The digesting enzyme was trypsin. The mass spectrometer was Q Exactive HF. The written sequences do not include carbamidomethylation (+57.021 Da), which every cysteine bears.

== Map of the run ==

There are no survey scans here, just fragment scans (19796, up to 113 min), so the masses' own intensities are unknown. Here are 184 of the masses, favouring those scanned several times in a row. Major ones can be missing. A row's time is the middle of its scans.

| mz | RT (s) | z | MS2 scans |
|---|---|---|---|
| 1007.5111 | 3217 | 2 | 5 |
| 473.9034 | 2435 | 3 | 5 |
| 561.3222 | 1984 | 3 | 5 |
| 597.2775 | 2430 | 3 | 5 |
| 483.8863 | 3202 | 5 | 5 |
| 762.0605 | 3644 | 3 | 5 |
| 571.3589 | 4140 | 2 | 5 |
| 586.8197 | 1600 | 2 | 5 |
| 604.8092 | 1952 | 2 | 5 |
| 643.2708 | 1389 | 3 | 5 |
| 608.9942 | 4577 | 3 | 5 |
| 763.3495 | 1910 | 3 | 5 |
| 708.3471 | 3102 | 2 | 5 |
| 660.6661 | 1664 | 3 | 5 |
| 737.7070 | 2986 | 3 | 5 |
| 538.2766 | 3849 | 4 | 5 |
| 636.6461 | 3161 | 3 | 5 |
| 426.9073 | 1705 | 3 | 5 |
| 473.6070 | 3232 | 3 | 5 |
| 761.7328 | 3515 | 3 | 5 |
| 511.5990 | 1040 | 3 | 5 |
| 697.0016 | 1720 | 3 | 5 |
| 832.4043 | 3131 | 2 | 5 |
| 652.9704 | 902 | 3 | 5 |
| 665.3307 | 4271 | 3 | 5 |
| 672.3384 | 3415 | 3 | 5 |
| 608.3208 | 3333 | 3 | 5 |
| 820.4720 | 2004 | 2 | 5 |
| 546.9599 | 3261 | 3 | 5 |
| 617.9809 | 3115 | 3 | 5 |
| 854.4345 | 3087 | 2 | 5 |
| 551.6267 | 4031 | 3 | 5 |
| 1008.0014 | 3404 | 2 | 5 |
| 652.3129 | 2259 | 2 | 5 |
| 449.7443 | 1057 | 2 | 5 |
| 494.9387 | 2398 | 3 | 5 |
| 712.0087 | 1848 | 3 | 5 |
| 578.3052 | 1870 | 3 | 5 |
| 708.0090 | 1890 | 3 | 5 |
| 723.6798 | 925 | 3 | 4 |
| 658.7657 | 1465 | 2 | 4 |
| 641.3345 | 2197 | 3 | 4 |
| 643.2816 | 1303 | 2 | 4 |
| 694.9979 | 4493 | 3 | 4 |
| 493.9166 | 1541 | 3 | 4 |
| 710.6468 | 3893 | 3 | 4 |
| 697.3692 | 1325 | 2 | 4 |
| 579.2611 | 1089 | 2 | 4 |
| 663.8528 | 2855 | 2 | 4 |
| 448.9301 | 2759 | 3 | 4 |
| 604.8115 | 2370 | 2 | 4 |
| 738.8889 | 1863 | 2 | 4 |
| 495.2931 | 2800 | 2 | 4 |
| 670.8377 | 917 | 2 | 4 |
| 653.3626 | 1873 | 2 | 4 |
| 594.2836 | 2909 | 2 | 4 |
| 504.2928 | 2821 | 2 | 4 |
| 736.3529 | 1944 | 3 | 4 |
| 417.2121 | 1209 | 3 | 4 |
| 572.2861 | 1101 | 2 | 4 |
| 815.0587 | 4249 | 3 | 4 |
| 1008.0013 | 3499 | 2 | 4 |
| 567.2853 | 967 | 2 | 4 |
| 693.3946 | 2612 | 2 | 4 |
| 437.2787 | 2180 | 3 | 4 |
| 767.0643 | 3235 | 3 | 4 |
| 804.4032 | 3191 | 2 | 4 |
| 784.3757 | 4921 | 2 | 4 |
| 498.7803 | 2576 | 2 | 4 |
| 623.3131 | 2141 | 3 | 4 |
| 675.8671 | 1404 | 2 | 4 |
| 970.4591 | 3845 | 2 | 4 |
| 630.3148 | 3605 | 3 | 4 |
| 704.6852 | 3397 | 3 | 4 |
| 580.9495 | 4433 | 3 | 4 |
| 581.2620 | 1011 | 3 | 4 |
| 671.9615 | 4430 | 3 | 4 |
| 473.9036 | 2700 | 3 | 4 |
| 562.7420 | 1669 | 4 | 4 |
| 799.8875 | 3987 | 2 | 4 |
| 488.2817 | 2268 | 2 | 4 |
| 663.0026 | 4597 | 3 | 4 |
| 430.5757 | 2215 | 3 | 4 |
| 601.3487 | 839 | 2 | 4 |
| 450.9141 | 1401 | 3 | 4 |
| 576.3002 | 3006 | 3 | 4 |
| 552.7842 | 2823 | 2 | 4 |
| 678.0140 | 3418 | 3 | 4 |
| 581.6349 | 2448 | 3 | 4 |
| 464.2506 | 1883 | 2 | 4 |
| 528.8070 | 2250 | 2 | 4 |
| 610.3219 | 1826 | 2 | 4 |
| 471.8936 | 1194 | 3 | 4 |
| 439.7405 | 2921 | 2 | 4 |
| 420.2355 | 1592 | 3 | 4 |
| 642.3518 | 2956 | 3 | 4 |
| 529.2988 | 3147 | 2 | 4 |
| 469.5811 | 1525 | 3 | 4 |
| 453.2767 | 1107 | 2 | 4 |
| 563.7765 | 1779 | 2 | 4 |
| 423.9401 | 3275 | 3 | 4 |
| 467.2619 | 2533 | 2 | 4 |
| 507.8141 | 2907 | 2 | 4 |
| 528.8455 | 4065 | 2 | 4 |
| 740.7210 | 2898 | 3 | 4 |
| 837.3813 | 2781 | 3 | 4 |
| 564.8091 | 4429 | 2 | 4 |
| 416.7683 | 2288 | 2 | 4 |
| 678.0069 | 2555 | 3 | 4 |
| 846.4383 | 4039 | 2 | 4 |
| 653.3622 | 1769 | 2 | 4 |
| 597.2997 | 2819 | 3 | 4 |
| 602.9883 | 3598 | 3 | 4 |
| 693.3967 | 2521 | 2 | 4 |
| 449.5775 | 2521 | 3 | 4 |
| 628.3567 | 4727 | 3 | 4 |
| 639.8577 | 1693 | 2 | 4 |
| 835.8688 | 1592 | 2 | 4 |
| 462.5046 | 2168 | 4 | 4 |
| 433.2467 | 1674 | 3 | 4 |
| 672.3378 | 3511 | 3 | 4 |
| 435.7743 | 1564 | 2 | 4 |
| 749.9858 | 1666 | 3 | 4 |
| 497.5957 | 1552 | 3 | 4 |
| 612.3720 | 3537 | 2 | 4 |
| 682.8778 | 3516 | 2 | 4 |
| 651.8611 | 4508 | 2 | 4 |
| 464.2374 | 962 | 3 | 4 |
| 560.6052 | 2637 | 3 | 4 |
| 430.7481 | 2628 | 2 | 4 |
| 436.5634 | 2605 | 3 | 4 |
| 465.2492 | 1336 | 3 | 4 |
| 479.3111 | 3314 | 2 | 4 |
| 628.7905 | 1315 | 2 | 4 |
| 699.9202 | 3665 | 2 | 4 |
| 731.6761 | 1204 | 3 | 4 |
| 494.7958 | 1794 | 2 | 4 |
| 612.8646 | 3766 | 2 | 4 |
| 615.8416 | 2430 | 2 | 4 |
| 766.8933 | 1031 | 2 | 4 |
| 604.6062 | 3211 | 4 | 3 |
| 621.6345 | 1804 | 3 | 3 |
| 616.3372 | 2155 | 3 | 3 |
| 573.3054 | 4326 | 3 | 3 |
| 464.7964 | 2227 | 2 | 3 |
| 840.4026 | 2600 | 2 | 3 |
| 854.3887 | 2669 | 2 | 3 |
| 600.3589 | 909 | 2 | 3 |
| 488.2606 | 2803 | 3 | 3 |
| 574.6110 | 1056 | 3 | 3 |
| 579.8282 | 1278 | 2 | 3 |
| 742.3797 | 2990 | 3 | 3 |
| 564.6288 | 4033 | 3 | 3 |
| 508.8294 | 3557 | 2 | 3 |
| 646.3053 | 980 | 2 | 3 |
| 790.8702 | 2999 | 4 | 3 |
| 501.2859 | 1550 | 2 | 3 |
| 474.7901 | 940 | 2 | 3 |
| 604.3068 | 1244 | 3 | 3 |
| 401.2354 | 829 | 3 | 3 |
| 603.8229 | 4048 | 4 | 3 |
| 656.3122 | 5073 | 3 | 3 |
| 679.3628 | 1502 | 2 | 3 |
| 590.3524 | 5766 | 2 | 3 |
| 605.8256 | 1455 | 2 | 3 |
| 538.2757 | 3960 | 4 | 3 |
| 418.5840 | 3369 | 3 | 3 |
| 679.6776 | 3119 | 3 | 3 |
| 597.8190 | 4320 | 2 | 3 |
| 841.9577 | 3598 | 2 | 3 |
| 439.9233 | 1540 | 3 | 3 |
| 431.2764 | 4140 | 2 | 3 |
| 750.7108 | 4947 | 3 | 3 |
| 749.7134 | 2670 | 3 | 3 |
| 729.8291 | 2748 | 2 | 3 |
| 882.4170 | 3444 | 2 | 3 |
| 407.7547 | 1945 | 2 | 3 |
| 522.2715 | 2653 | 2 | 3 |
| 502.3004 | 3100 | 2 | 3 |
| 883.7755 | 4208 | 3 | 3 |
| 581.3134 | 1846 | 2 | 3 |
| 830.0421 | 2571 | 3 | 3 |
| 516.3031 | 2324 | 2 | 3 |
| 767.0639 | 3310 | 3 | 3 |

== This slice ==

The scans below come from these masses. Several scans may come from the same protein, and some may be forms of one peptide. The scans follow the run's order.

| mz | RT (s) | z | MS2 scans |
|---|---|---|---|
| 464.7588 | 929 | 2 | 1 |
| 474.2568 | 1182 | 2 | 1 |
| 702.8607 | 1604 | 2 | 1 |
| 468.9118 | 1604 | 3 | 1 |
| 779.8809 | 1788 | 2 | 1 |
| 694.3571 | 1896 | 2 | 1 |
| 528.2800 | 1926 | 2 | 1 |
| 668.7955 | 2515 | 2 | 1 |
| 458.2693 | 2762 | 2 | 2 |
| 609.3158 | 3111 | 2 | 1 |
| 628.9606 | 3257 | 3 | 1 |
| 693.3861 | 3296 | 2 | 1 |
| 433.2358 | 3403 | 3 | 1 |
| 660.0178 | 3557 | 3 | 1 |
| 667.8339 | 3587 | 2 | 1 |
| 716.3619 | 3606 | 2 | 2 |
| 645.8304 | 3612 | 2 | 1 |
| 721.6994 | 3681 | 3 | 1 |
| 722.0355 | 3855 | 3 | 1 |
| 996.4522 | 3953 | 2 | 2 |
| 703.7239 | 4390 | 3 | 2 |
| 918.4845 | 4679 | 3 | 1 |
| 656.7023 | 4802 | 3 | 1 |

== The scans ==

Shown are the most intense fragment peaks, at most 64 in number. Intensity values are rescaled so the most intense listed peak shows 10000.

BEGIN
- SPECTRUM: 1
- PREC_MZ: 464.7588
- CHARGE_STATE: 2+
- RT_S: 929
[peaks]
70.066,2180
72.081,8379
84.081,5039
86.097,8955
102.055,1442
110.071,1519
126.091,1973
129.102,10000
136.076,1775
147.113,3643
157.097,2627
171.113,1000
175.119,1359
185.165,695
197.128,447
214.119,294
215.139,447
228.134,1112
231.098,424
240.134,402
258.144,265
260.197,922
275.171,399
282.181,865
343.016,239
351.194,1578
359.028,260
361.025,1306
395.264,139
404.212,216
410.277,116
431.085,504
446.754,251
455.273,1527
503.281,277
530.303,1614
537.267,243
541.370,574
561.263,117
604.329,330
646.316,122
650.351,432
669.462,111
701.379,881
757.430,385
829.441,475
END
Putative peptide: VGAPTVEGAK - high, 99%
Fragment assignments:
immonium P	70.066
immonium V	72.081
immonium K-NH3	84.081
immonium E	102.055
a2	129.102
y1	147.113
b2	157.097
b3	228.134
y3-NH3	258.144
y3	275.171
y7^2	351.194
y4	404.212
y5	503.281
y6	604.329
y7	701.379
y9	829.441

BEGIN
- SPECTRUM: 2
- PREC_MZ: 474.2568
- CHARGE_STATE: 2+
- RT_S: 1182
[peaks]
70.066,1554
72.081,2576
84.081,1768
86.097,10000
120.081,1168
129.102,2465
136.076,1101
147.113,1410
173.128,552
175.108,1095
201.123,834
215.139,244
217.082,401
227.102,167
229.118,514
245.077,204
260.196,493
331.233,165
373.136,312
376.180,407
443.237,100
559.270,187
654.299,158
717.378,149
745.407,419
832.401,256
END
Putative peptide: IDEAADALK as its M+2 isotope - medium, 75%
Fragment assignments:
immonium K-NH3	84.081
immonium L/I	86.097
y1-H2O	129.102
y1	147.113
a2	201.123
internal-DE-CO	217.082
b2	229.118
internal-DE	245.077
y2	260.196
y3	331.233
y7	717.378
y8	832.401

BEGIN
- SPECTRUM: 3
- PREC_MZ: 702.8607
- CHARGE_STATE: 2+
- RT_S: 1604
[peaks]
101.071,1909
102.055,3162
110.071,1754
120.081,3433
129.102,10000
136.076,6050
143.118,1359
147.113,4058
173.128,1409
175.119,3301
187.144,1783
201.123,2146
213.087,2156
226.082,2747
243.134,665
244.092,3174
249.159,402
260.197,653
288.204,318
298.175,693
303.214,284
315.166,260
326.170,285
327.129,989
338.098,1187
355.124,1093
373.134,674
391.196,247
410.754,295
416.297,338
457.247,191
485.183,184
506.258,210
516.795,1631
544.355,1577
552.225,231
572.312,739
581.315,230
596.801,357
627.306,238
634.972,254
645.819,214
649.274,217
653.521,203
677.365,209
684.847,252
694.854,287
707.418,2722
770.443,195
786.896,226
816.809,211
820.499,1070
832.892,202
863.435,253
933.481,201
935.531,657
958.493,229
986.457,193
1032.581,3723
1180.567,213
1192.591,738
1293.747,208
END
Putative peptide: ENEPDIYGAIKR - high, 99%
Fragment assignments:
a1	102.055
immonium Y	136.076
y1	175.119
internal-PD	213.087
b2-H2O	226.082
b2	244.092
y2	303.214
internal-PDI	326.170
b3-H2O	355.124
b3	373.134
y7^2	410.754
y3	416.297
y9^2	516.795
y5	544.355
y10-H2O^2	572.312
y10^2	581.315
y6	707.418
y7	820.499
y8	935.531
y9	1032.581

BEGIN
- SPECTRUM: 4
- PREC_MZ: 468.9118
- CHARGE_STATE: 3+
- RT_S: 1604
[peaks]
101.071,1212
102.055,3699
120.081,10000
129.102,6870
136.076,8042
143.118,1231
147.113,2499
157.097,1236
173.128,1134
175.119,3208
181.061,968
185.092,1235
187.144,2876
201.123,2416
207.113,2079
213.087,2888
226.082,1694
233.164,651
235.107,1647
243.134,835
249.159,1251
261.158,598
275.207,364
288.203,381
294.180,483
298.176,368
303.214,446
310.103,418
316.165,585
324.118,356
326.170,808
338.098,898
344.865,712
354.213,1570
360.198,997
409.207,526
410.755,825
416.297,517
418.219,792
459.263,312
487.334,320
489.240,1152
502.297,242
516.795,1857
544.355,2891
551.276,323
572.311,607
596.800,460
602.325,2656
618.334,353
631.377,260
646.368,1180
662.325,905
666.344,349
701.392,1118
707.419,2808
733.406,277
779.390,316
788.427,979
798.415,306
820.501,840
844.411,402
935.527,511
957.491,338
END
The same neutral mass as scan 3, at another charge and at about the same time. The peaks in common include scan 3's y2, y3, y5, y6, y7, y7^2, y8 and y9^2.
Putative peptide: ENEPDIYGAIKR - fairly high, 90%
Fragment assignments:
a1	102.055
immonium Y	136.076
y1	175.119
b2-H2O	226.082
y2	303.214
internal-PDI	326.170
y9^3	344.865
y6^2	354.213
y7^2	410.755
y3	416.297
y8-H2O^2	459.263
y4	487.334
y9^2	516.795
y5	544.355
y10-H2O^2	572.311
y6	707.419
y7	820.501
y8	935.527

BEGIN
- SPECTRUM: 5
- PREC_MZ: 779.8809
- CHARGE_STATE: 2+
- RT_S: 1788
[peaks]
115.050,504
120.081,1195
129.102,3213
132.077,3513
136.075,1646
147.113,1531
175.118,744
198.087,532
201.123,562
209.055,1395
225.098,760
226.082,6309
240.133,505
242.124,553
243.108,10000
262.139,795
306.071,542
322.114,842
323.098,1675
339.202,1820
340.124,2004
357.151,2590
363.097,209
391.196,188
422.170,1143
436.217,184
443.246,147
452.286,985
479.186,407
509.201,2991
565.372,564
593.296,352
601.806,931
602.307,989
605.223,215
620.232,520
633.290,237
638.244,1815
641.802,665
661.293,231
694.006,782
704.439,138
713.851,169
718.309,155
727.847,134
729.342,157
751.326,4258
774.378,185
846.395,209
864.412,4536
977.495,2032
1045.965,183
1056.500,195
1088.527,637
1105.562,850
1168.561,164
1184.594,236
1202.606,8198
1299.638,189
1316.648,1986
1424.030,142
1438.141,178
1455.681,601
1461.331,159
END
Putative peptide: NQNPQIILESCDK - high, 99%
Fragment assignments:
y1-H2O	129.102
y1	147.113
b2-H2O	225.098
b2-NH3	226.082
b2	243.108
y2	262.139
internal-PQI	339.202
b3-NH3	340.124
b3	357.151
internal-SCD	363.097
y3	422.170
internal-ILES	443.246
internal-PQII	452.286
y4	509.201
internal-PQIIL	565.372
y10-NH3^2	593.296
y10^2	601.806
y10^2 isotope	602.307
y5-H2O	620.232
y5	638.244
y12-H2O^2	713.851
y6	751.326
y7-H2O	846.395
y7	864.412
y8	977.495
y9-NH3	1088.527
y9	1105.562
y10-H2O	1184.594
y10	1202.606
y11	1316.648

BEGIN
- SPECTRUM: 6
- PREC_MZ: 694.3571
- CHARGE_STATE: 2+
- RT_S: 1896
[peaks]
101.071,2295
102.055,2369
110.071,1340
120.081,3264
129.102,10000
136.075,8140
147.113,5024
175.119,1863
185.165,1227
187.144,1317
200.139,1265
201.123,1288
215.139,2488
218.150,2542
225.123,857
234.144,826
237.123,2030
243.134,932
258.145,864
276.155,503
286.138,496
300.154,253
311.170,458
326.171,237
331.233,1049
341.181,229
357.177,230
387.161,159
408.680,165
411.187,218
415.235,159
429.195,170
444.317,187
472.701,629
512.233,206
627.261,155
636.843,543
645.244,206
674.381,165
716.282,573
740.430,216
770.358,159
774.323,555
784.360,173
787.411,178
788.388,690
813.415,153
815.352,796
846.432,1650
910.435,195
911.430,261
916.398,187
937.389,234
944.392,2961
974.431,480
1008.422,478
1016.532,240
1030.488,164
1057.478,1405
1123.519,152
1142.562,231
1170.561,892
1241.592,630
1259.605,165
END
Putative peptide: ELESICN[Deamidated]PIIAK - fairly high, 90%
Fragment assignments:
a1	102.055
y1-H2O	129.102
y1	147.113
y2-H2O	200.139
y2-NH3	201.123
a2	215.139
y2	218.150
b2-H2O	225.123
b2	243.134
internal-N[Deamidated]PI	326.171
y3	331.233
y4	444.317
a8	916.398
b8	944.392
y9	1016.532
b9	1057.478
a10	1142.562
b10	1170.561
b11	1241.592

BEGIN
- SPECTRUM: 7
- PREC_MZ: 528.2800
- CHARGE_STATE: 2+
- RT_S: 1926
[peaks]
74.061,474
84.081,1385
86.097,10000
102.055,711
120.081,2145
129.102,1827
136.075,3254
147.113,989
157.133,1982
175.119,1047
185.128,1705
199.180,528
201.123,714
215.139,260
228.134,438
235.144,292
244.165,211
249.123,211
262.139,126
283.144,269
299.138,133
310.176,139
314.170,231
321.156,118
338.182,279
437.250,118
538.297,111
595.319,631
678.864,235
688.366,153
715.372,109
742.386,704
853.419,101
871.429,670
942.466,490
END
Putative peptide: IAEFGTVYR - high, 99%
Fragment assignments:
immonium T	74.061
immonium L/I	86.097
immonium E	102.055
immonium F	120.081
immonium Y	136.075
a2	157.133
y1	175.119
b2	185.128
internal-TV	201.123
b3	314.170
y2-NH3	321.156
y2	338.182
y3	437.250
y4	538.297
y5	595.319
y6	742.386
y7-H2O	853.419
y7	871.429
y8	942.466

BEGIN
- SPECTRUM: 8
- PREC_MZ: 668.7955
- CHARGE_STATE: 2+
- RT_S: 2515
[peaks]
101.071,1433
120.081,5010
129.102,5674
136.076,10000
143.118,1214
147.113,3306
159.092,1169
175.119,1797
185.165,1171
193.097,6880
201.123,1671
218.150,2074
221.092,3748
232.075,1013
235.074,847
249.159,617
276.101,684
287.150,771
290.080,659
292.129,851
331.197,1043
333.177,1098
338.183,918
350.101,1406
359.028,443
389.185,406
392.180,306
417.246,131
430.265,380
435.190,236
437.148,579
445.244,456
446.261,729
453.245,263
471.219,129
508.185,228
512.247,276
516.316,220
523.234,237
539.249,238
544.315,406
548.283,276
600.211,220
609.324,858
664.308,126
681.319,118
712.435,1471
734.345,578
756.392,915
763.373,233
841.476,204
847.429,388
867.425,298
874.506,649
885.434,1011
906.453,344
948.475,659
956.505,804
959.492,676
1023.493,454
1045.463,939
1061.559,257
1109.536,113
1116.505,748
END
Putative peptide: GYACEFYLDAK - high, 99%
Fragment assignments:
immonium F	120.081
y1-H2O	129.102
immonium Y	136.076
y1	147.113
a2	193.097
y2-NH3	201.123
y2	218.150
b2	221.092
internal-AC	232.075
internal-CE	290.080
b3	292.129
y3	333.177
internal-YLD	392.180
internal-CEF	437.148
y4	446.261
internal-ACEF	508.185
y8^2	523.234
internal-FYLD	539.249
internal-CEFY	600.211
y5	609.324
y6	756.392
y7-H2O	867.425
y7	885.434
y8	1045.463
y9	1116.505

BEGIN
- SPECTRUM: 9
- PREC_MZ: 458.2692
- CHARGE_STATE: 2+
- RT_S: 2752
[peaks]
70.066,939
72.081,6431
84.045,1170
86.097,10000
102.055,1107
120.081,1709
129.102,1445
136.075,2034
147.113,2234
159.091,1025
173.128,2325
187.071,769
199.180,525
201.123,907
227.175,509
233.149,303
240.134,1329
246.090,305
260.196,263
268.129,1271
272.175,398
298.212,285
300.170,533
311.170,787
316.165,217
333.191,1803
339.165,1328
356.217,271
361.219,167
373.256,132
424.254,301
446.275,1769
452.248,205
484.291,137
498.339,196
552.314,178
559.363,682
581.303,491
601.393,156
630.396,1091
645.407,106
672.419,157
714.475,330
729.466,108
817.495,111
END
Putative peptide: EGVAILWK - high, 99%
Fragment assignments:
immonium V	72.081
immonium E-H2O	84.045
immonium L/I	86.097
a1	102.055
y1-H2O	129.102
y1	147.113
immonium W	159.091
b2	187.071
internal-IL-CO	199.180
internal-IL	227.175
b3-H2O	268.129
internal-LW-CO	272.175
internal-AIL	298.212
internal-LW	300.170
y2-NH3	316.165
y2	333.191
b4-H2O	339.165
y3	446.275
b5-H2O	452.248
internal-AILW	484.291
y4	559.363
y5	630.396
y6	729.466

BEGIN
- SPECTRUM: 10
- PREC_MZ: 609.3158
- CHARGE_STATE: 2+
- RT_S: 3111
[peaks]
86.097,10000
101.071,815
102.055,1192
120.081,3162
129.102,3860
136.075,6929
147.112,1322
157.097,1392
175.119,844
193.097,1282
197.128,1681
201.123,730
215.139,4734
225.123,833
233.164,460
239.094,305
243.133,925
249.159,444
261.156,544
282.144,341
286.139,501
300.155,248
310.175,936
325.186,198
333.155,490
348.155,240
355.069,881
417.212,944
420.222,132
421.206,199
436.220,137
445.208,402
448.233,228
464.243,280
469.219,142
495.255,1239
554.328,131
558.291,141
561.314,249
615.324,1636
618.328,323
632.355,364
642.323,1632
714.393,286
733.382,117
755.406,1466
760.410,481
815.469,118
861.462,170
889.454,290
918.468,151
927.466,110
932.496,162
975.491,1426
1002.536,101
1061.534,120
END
Putative peptide: GVEAFVPAWNK - fairly high, 90%
Fragment assignments:
immonium E	102.055
immonium F	120.081
a2	129.102
y1	147.112
b2	157.097
y2	261.156
internal-VEA-H2O	282.144
b3	286.139
internal-VEA	300.155
internal-EAF	348.155
internal-PAWN	469.219
y5	615.324
y6	714.393
y7	861.462
y8	932.496
y9	1061.534

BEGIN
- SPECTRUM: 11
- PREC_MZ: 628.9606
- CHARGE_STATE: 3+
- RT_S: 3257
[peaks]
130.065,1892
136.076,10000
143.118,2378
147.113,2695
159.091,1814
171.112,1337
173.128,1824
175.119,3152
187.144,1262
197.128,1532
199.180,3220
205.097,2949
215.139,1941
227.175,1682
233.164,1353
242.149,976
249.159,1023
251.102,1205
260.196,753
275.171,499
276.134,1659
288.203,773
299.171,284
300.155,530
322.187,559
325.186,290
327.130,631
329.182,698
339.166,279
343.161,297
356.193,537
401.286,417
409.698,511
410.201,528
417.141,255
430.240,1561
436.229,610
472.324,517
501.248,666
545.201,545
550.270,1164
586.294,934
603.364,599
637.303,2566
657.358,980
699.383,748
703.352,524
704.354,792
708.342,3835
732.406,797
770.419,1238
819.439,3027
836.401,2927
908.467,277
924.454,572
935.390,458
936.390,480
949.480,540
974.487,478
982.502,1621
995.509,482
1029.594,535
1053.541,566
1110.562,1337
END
Putative peptide: LNQDWDYLQASNNFR as its M+1 isotope - low, 50%; else INQDWDYLQASNNFR as its M+1 isotope - low, 50%
Fragment assignments, assuming the first:
immonium Y	136.076
immonium W	159.091
y1	175.119
y2	322.187
b3-NH3	339.166
b3	356.193
y7-H2O^2	409.698
y7-H2O^2 isotope	410.201
internal-DWD	417.141
y3	436.229
internal-QDWD	545.201
y4	550.270
y5	637.303
y6	708.342
y7	836.401
b7	935.390
b7 isotope	936.390
y8	949.480

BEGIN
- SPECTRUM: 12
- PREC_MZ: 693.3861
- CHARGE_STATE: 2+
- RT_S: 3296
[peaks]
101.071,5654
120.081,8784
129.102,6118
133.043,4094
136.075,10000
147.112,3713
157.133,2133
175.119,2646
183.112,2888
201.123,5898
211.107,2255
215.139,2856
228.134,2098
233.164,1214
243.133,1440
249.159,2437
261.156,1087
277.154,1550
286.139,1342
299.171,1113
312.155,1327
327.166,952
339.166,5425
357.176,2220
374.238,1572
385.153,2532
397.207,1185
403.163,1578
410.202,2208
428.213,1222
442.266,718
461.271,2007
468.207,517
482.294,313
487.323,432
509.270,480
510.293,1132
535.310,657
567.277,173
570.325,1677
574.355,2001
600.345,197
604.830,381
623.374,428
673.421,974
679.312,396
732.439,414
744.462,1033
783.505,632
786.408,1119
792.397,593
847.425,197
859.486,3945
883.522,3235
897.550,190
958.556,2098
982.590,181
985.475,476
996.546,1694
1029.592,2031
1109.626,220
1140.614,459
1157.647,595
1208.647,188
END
Putative peptide: EVQAVDAVLSNIK - high, 99%
Fragment assignments:
immonium Q	101.071
y1-H2O	129.102
y1	147.112
a2	201.123
b2-H2O	211.107
internal-AVD	286.139
internal-VQA	299.171
b3-H2O	339.166
b3	357.176
y3	374.238
b4-H2O	410.202
b4	428.213
y4	461.271
b5-H2O	509.270
y11-H2O^2	570.325
y5	574.355
y6	673.421
y7	744.462
y8	859.486
y9	958.556
y10	1029.592
y11-NH3	1140.614
y11	1157.647

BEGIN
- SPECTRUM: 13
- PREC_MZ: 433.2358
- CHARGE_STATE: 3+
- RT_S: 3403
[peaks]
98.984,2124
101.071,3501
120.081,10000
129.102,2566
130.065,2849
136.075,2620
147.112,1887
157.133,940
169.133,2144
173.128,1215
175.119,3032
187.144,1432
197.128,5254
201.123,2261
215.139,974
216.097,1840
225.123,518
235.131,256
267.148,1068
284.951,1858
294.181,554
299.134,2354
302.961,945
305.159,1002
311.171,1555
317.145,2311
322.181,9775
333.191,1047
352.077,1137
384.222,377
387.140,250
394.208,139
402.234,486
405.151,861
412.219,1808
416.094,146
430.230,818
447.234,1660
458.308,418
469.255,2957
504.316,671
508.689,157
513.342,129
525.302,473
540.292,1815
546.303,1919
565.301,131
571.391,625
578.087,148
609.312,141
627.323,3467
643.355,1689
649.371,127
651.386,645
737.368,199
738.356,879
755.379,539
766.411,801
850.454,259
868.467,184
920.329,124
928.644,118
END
Putative peptide: TNTILQSAFFR - high, 99%
Fragment assignments:
immonium Q	101.071
immonium F	120.081
y1	175.119
internal-TI-CO	187.144
internal-TI-H2O	197.128
internal-TI	215.139
b2	216.097
y3^2	235.131
b3-H2O	299.134
y2-NH3	305.159
b3	317.145
a4	402.234
b4-H2O	412.219
b4	430.230
y3	469.255
b5-H2O	525.302
y4	540.292
y5-H2O	609.312
y5	627.323
y6-H2O	737.368
y6-NH3	738.356
y6	755.379
y7-H2O	850.454
y7	868.467

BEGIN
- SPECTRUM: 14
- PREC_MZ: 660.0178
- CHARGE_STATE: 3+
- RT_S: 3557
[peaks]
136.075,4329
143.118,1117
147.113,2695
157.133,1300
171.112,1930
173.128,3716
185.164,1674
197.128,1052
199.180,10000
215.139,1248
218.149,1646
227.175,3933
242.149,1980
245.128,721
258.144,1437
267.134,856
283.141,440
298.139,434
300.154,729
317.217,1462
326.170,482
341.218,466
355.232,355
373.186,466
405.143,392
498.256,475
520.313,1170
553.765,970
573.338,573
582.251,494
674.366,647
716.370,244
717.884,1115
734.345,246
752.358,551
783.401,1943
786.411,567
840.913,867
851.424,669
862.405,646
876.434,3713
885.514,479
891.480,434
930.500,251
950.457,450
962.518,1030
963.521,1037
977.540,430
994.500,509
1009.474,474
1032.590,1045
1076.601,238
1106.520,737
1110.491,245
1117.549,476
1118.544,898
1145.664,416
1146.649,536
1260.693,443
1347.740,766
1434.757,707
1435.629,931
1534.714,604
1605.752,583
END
Putative peptide: LIADMSSDIFSRPIDVAK - high, 99%
Fragment assignments:
internal-VA-CO	143.118
y1	147.113
internal-VA	171.112
a2	199.180
y2	218.149
b2	227.175
internal-IAD	300.154
y3	317.217
internal-PID	326.170
internal-ADMS	405.143
y10^2	573.338
y12^2	674.366
y13^2	717.884
y14^2	783.401
y15^2	840.913
y16^2	876.434
y8	885.514
y9	1032.590
y10	1145.664
y11	1260.693
y13	1434.757

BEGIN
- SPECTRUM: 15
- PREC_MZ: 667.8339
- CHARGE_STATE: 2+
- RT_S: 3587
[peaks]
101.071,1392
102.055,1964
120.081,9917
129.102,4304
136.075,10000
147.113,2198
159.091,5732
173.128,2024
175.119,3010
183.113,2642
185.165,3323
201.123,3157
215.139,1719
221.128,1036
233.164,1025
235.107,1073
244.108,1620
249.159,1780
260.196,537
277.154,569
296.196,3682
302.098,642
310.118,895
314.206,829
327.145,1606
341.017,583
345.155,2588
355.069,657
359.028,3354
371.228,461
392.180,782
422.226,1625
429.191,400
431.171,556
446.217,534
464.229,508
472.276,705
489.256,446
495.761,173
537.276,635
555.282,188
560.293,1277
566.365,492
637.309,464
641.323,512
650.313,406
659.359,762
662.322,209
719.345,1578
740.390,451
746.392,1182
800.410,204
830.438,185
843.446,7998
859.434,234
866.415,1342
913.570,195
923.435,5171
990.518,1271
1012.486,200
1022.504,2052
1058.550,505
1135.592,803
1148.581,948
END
Putative peptide: WGTFPSVAGAWR - high, 99%
Fragment assignments:
immonium F	120.081
immonium W	159.091
y1	175.119
b2	244.108
b3-H2O	327.145
b3	345.155
y8^2	422.226
y4	489.256
y9^2	495.761
y10-H2O^2	537.276
y5	560.293
y6	659.359
y7	746.392
y8	843.446
y9	990.518
y11	1148.581

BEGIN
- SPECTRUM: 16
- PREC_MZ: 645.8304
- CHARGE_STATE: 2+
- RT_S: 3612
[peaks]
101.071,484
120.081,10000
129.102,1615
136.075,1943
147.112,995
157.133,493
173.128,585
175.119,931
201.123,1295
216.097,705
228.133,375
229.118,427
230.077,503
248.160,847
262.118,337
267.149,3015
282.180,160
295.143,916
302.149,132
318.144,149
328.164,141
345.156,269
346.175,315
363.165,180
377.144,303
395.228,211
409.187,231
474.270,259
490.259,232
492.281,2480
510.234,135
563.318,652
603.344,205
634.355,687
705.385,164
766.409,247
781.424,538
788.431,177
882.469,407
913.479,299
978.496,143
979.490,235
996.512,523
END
Putative peptide: FFNTFAAPFTK - high, 99%
Fragment assignments:
immonium F	120.081
y1-H2O	129.102
y1	147.112
internal-NT	216.097
y2	248.160
internal-FN	262.118
a2	267.149
b2	295.143
internal-PFT-H2O	328.164
internal-FNT-H2O	345.156
internal-PFT	346.175
internal-FNT	363.165
y3	395.228
b3	409.187
y4-H2O	474.270
y4	492.281
b4	510.234
y5	563.318
y6	634.355
y7	781.424
y8	882.469
y9-H2O	978.496
y9-NH3	979.490
y9	996.512

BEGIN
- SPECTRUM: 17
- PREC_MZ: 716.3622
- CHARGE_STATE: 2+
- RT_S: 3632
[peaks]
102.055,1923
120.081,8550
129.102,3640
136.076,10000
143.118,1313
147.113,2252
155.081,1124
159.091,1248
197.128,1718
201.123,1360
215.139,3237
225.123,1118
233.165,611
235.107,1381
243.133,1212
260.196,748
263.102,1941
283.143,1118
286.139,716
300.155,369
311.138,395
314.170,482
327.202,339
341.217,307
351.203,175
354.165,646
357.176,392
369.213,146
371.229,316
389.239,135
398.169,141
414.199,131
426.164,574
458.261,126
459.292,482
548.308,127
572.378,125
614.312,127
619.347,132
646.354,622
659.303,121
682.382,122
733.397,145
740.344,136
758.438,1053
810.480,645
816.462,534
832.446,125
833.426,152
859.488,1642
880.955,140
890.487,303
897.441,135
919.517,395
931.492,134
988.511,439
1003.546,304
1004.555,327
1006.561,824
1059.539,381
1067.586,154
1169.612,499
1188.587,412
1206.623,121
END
Putative peptide: FDYFTGELNVVK - high, 99%
Fragment assignments:
immonium E	102.055
immonium F	120.081
y1-H2O	129.102
immonium Y	136.076
y1	147.113
internal-EL-CO	215.139
internal-EL-H2O	225.123
a2	235.107
internal-EL	243.133
b2	263.102
internal-YF-CO	283.143
internal-GEL	300.155
internal-YF	311.138
internal-LNV	327.202
internal-ELN	357.176
a3	398.169
internal-GELN	414.199
b3	426.164
y4	459.292
y5	572.378
y7	758.438
y8	859.488
y9	1006.561
y10	1169.612

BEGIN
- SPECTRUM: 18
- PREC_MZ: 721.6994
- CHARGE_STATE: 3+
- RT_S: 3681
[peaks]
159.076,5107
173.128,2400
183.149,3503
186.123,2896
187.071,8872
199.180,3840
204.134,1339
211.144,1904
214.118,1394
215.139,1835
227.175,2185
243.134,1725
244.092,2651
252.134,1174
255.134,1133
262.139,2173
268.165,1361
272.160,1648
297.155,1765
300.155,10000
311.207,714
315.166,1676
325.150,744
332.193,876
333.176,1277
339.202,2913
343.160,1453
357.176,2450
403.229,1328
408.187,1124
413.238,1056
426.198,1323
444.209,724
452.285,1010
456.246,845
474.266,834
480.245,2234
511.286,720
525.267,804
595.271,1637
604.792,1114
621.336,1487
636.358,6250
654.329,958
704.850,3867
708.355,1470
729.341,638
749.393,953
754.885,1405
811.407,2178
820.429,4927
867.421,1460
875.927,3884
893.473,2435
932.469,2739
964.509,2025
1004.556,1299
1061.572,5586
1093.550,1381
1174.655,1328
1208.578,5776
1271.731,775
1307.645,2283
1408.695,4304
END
Putative peptide: N[Deamidated]ALLENVTVAEDGKIDFADK - fairly high, 95%
Fragment assignments:
a2	159.076
internal-GK	186.123
b2	187.071
internal-LL-CO	199.180
internal-NV	214.118
internal-LE-CO	215.139
internal-LL	227.175
internal-LE	243.134
internal-EN	244.092
y2	262.139
a3	272.160
b3	300.155
y3-H2O	315.166
internal-ENV-H2O	325.150
y3	333.176
internal-ENV	343.160
internal-LEN	357.176
b4	413.238
internal-ENVT	444.209
internal-LENV	456.246
y4	480.245
y5	595.271
y11^2	604.792
y12^2	654.329
y13^2	704.850
y6	708.355
y15^2	811.407
y16-NH3^2	867.421
y16^2	875.927
y8	893.473
y17^2	932.469
y11	1208.578
y12	1307.645
y13	1408.695

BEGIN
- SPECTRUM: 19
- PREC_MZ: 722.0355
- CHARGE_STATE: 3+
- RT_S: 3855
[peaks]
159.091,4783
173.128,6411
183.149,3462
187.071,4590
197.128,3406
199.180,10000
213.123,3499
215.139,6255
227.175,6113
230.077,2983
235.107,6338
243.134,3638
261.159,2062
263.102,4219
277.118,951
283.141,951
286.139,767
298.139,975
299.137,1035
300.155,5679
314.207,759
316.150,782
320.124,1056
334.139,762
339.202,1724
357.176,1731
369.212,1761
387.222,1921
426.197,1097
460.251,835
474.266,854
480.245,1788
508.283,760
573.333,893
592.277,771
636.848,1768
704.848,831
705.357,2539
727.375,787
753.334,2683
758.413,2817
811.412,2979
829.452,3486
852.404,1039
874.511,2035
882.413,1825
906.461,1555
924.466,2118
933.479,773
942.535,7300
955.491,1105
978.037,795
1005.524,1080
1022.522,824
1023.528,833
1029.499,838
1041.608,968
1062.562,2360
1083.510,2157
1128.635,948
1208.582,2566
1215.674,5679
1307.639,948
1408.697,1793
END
Putative peptide: N[Deamidated]ALLENVTVAEDGKIDFADK as its M+1 isotope - medium, 65%
Fragment assignments:
b2	187.071
y5^2	298.139
b3	300.155
y3-NH3	316.150
y4	480.245
y13^2	704.848
y13^2 isotope	705.357
y15^2	811.412
b9	955.491
y11	1208.582
y12	1307.639
y13	1408.697

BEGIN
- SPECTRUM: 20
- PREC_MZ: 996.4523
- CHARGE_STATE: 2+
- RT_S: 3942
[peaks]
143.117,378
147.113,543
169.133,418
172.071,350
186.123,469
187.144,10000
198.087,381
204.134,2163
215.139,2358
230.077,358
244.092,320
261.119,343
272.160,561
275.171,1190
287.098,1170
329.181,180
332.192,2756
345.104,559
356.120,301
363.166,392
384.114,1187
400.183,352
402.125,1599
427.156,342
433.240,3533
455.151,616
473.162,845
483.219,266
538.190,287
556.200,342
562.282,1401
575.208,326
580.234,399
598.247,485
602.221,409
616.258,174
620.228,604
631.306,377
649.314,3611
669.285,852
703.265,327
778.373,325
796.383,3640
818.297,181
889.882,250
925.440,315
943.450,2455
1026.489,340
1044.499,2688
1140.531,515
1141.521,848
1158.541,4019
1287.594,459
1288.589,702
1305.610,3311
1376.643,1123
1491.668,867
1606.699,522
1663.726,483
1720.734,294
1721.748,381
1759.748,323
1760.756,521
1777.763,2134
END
Putative peptide: TIGGGDDAFNTFFSETGAGK - high, 99%
Fragment assignments:
y1	147.113
internal-GGG	172.071
y2-H2O	186.123
a2	187.144
y2	204.134
b2	215.139
internal-GGD	230.077
b3	272.160
y3	275.171
internal-GGGD	287.098
b4	329.181
y4	332.192
internal-GGDD	345.104
internal-FNT	363.166
y5	433.240
b6-H2O	483.219
y6	562.282
b7-H2O	598.247
b7	616.258
y7-H2O	631.306
y7	649.314
b8-H2O	669.285
y8-H2O	778.373
y8	796.383
y9-H2O	925.440
y9	943.450
y10-H2O	1026.489
y10	1044.499
y11-H2O	1140.531
y11-NH3	1141.521
y11	1158.541
y12-H2O	1287.594
y12-NH3	1288.589
y12	1305.610
y13	1376.643
y14	1491.668
y15	1606.699
y16	1663.726
y17	1720.734
y17 isotope	1721.748
y18-H2O	1759.748
y18-H2O isotope	1760.756
y18	1777.763

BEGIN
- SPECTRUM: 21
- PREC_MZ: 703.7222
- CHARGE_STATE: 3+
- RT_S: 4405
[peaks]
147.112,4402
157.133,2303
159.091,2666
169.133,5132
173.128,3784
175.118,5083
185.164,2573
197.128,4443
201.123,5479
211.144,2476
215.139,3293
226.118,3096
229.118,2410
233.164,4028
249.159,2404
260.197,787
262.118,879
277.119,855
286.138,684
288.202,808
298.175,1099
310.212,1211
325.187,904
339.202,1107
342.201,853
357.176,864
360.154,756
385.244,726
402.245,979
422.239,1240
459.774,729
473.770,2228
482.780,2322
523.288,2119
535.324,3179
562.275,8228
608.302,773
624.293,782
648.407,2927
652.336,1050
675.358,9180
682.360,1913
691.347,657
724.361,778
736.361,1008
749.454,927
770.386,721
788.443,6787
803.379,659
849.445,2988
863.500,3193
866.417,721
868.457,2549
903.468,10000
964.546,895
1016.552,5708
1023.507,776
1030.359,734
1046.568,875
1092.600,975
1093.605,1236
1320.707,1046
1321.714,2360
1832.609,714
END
Putative peptide: LPQPVLTNTQLDILCNIR as its M+1 isotope - high, 99%
Fragment assignments:
internal-PV-CO	169.133
y1	175.118
internal-PV	197.128
internal-LD-CO	201.123
b2	211.144
internal-LT	215.139
internal-PQ	226.118
internal-LD	229.118
y2	288.202
internal-PVL	310.212
internal-QPV	325.187
b3	339.202
internal-LDI	342.201
internal-QLD	357.176
y3	402.245
internal-PQPV	422.239
b5	535.324
y4	562.275
b6	648.407
y5	675.358
b7	749.454
y6	788.443
b8	863.500
y7	903.468
b9	964.546
y8	1016.552
b10	1092.600
b10 isotope	1093.605
b12	1320.707
b12 isotope	1321.714

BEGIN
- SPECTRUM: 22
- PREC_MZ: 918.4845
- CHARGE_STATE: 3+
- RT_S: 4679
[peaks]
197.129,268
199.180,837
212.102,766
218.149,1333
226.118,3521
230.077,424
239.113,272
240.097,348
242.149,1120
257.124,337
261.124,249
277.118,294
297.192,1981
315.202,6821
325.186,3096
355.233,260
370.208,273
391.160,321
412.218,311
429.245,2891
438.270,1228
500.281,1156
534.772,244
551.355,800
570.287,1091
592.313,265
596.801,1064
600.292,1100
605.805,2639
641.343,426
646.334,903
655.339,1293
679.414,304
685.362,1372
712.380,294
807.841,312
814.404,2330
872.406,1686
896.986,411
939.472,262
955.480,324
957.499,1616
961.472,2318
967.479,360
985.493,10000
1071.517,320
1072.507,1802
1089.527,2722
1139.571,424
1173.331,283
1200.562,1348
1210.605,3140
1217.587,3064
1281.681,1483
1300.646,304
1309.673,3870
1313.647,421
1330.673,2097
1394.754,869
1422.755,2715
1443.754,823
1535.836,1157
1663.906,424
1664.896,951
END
Putative peptide: AAEELRDSIPGAVILQQFENAANPAK as its M+1 isotope - high, 99%
Fragment assignments:
internal-NP	212.102
y2	218.149
internal-PGA	226.118
internal-LQ	242.149
internal-QQ	257.124
internal-FE	277.118
y3-H2O	297.192
y3	315.202
internal-PGAV	325.186
internal-ILQ	355.233
internal-LQQ	370.208
internal-FEN	391.160
y4-NH3	412.218
y4	429.245
internal-PGAVI	438.270
y5	500.281
internal-PGAVIL	551.355
b11^2	570.287
b12-H2O^2	596.801
y11-H2O^2	600.292
b12^2	605.805
b13-H2O^2	646.334
b13^2	655.339
y7	685.362
y8	814.404
b8	872.406
a9	957.499
y9	961.472
b9-H2O	967.479
b9	985.493
y10-H2O	1071.517
y10-NH3	1072.507
y10	1089.527
b11	1139.571
y11-NH3	1200.562
b12	1210.605
y11	1217.587
a13	1281.681
b13	1309.673
y12-NH3	1313.647
y12	1330.673
a14	1394.754
b14	1422.755
y13	1443.754
b15	1535.836
b16	1663.906
b16 isotope	1664.896

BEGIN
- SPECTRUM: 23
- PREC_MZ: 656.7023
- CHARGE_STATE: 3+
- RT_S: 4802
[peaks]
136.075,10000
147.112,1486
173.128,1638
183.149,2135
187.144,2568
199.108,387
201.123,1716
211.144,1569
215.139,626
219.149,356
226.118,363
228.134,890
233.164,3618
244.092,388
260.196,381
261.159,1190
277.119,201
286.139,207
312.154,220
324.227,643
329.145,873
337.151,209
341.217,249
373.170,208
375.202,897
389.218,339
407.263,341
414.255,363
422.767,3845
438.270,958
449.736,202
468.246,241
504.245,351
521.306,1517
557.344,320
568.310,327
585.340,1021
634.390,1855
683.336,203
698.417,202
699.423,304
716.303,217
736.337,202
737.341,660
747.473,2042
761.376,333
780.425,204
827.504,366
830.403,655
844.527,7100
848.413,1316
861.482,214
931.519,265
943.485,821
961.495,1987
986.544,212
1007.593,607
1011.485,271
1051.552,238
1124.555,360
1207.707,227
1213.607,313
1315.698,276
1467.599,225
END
Putative peptide: LFQDKESLYPLLNFLK - high, 99%
Fragment assignments:
immonium Y	136.075
y1	147.112
internal-SL-CO	173.128
internal-PL-CO	183.149
internal-SL	201.123
internal-PL	211.144
internal-LN	228.134
a2	233.164
internal-QD	244.092
y2	260.196
b2	261.159
internal-PLL	324.227
internal-LLN	341.217
internal-DKE	373.170
internal-LNF	375.202
b3	389.218
y3	407.263
y7-NH3^2	414.255
y7^2	422.767
internal-PLLN	438.270
b4	504.245
y4	521.306
internal-PLLNF	585.340
y5	634.390
internal-PLLNFL	698.417
y6	747.473
b6	761.376
y7-NH3	827.504
b7-H2O	830.403
y7	844.527
b7	848.413
b8-H2O	943.485
b8	961.495
y8	1007.593
b9	1124.555
y10	1207.707

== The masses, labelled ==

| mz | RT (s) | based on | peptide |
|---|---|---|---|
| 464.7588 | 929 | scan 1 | VGAPTVEGAK |
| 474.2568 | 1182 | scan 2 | IDEAADALK as its M+2 isotope (uncertain) |
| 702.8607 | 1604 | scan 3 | ENEPDIYGAIKR |
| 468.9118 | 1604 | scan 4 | ENEPDIYGAIKR |
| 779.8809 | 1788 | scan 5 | NQNPQIILESCDK |
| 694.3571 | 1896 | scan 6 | ELESICN[Deamidated]PIIAK |
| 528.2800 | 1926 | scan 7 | IAEFGTVYR |
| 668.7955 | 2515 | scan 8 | GYACEFYLDAK |
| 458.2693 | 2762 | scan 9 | EGVAILWK |
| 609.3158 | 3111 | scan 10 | GVEAFVPAWNK |
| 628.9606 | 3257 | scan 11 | LNQDWDYLQASNNFR as its M+1 isotope (I or L uncertain) |
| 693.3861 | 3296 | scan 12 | EVQAVDAVLSNIK |
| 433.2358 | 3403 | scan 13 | TNTILQSAFFR |
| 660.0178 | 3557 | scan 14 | LIADMSSDIFSRPIDVAK |
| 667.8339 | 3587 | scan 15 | WGTFPSVAGAWR |
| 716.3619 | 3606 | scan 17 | FDYFTGELNVVK |
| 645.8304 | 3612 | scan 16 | FFNTFAAPFTK |
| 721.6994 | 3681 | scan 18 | N[Deamidated]ALLENVTVAEDGKIDFADK |
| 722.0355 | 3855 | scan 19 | N[Deamidated]ALLENVTVAEDGKIDFADK as its M+1 isotope (uncertain) |
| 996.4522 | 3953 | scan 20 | TIGGGDDAFNTFFSETGAGK |
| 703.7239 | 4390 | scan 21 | LPQPVLTNTQLDILCNIR as its M+1 isotope |
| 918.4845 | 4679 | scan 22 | AAEELRDSIPGAVILQQFENAANPAK as its M+1 isotope |
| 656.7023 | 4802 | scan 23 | LFQDKESLYPLLNFLK |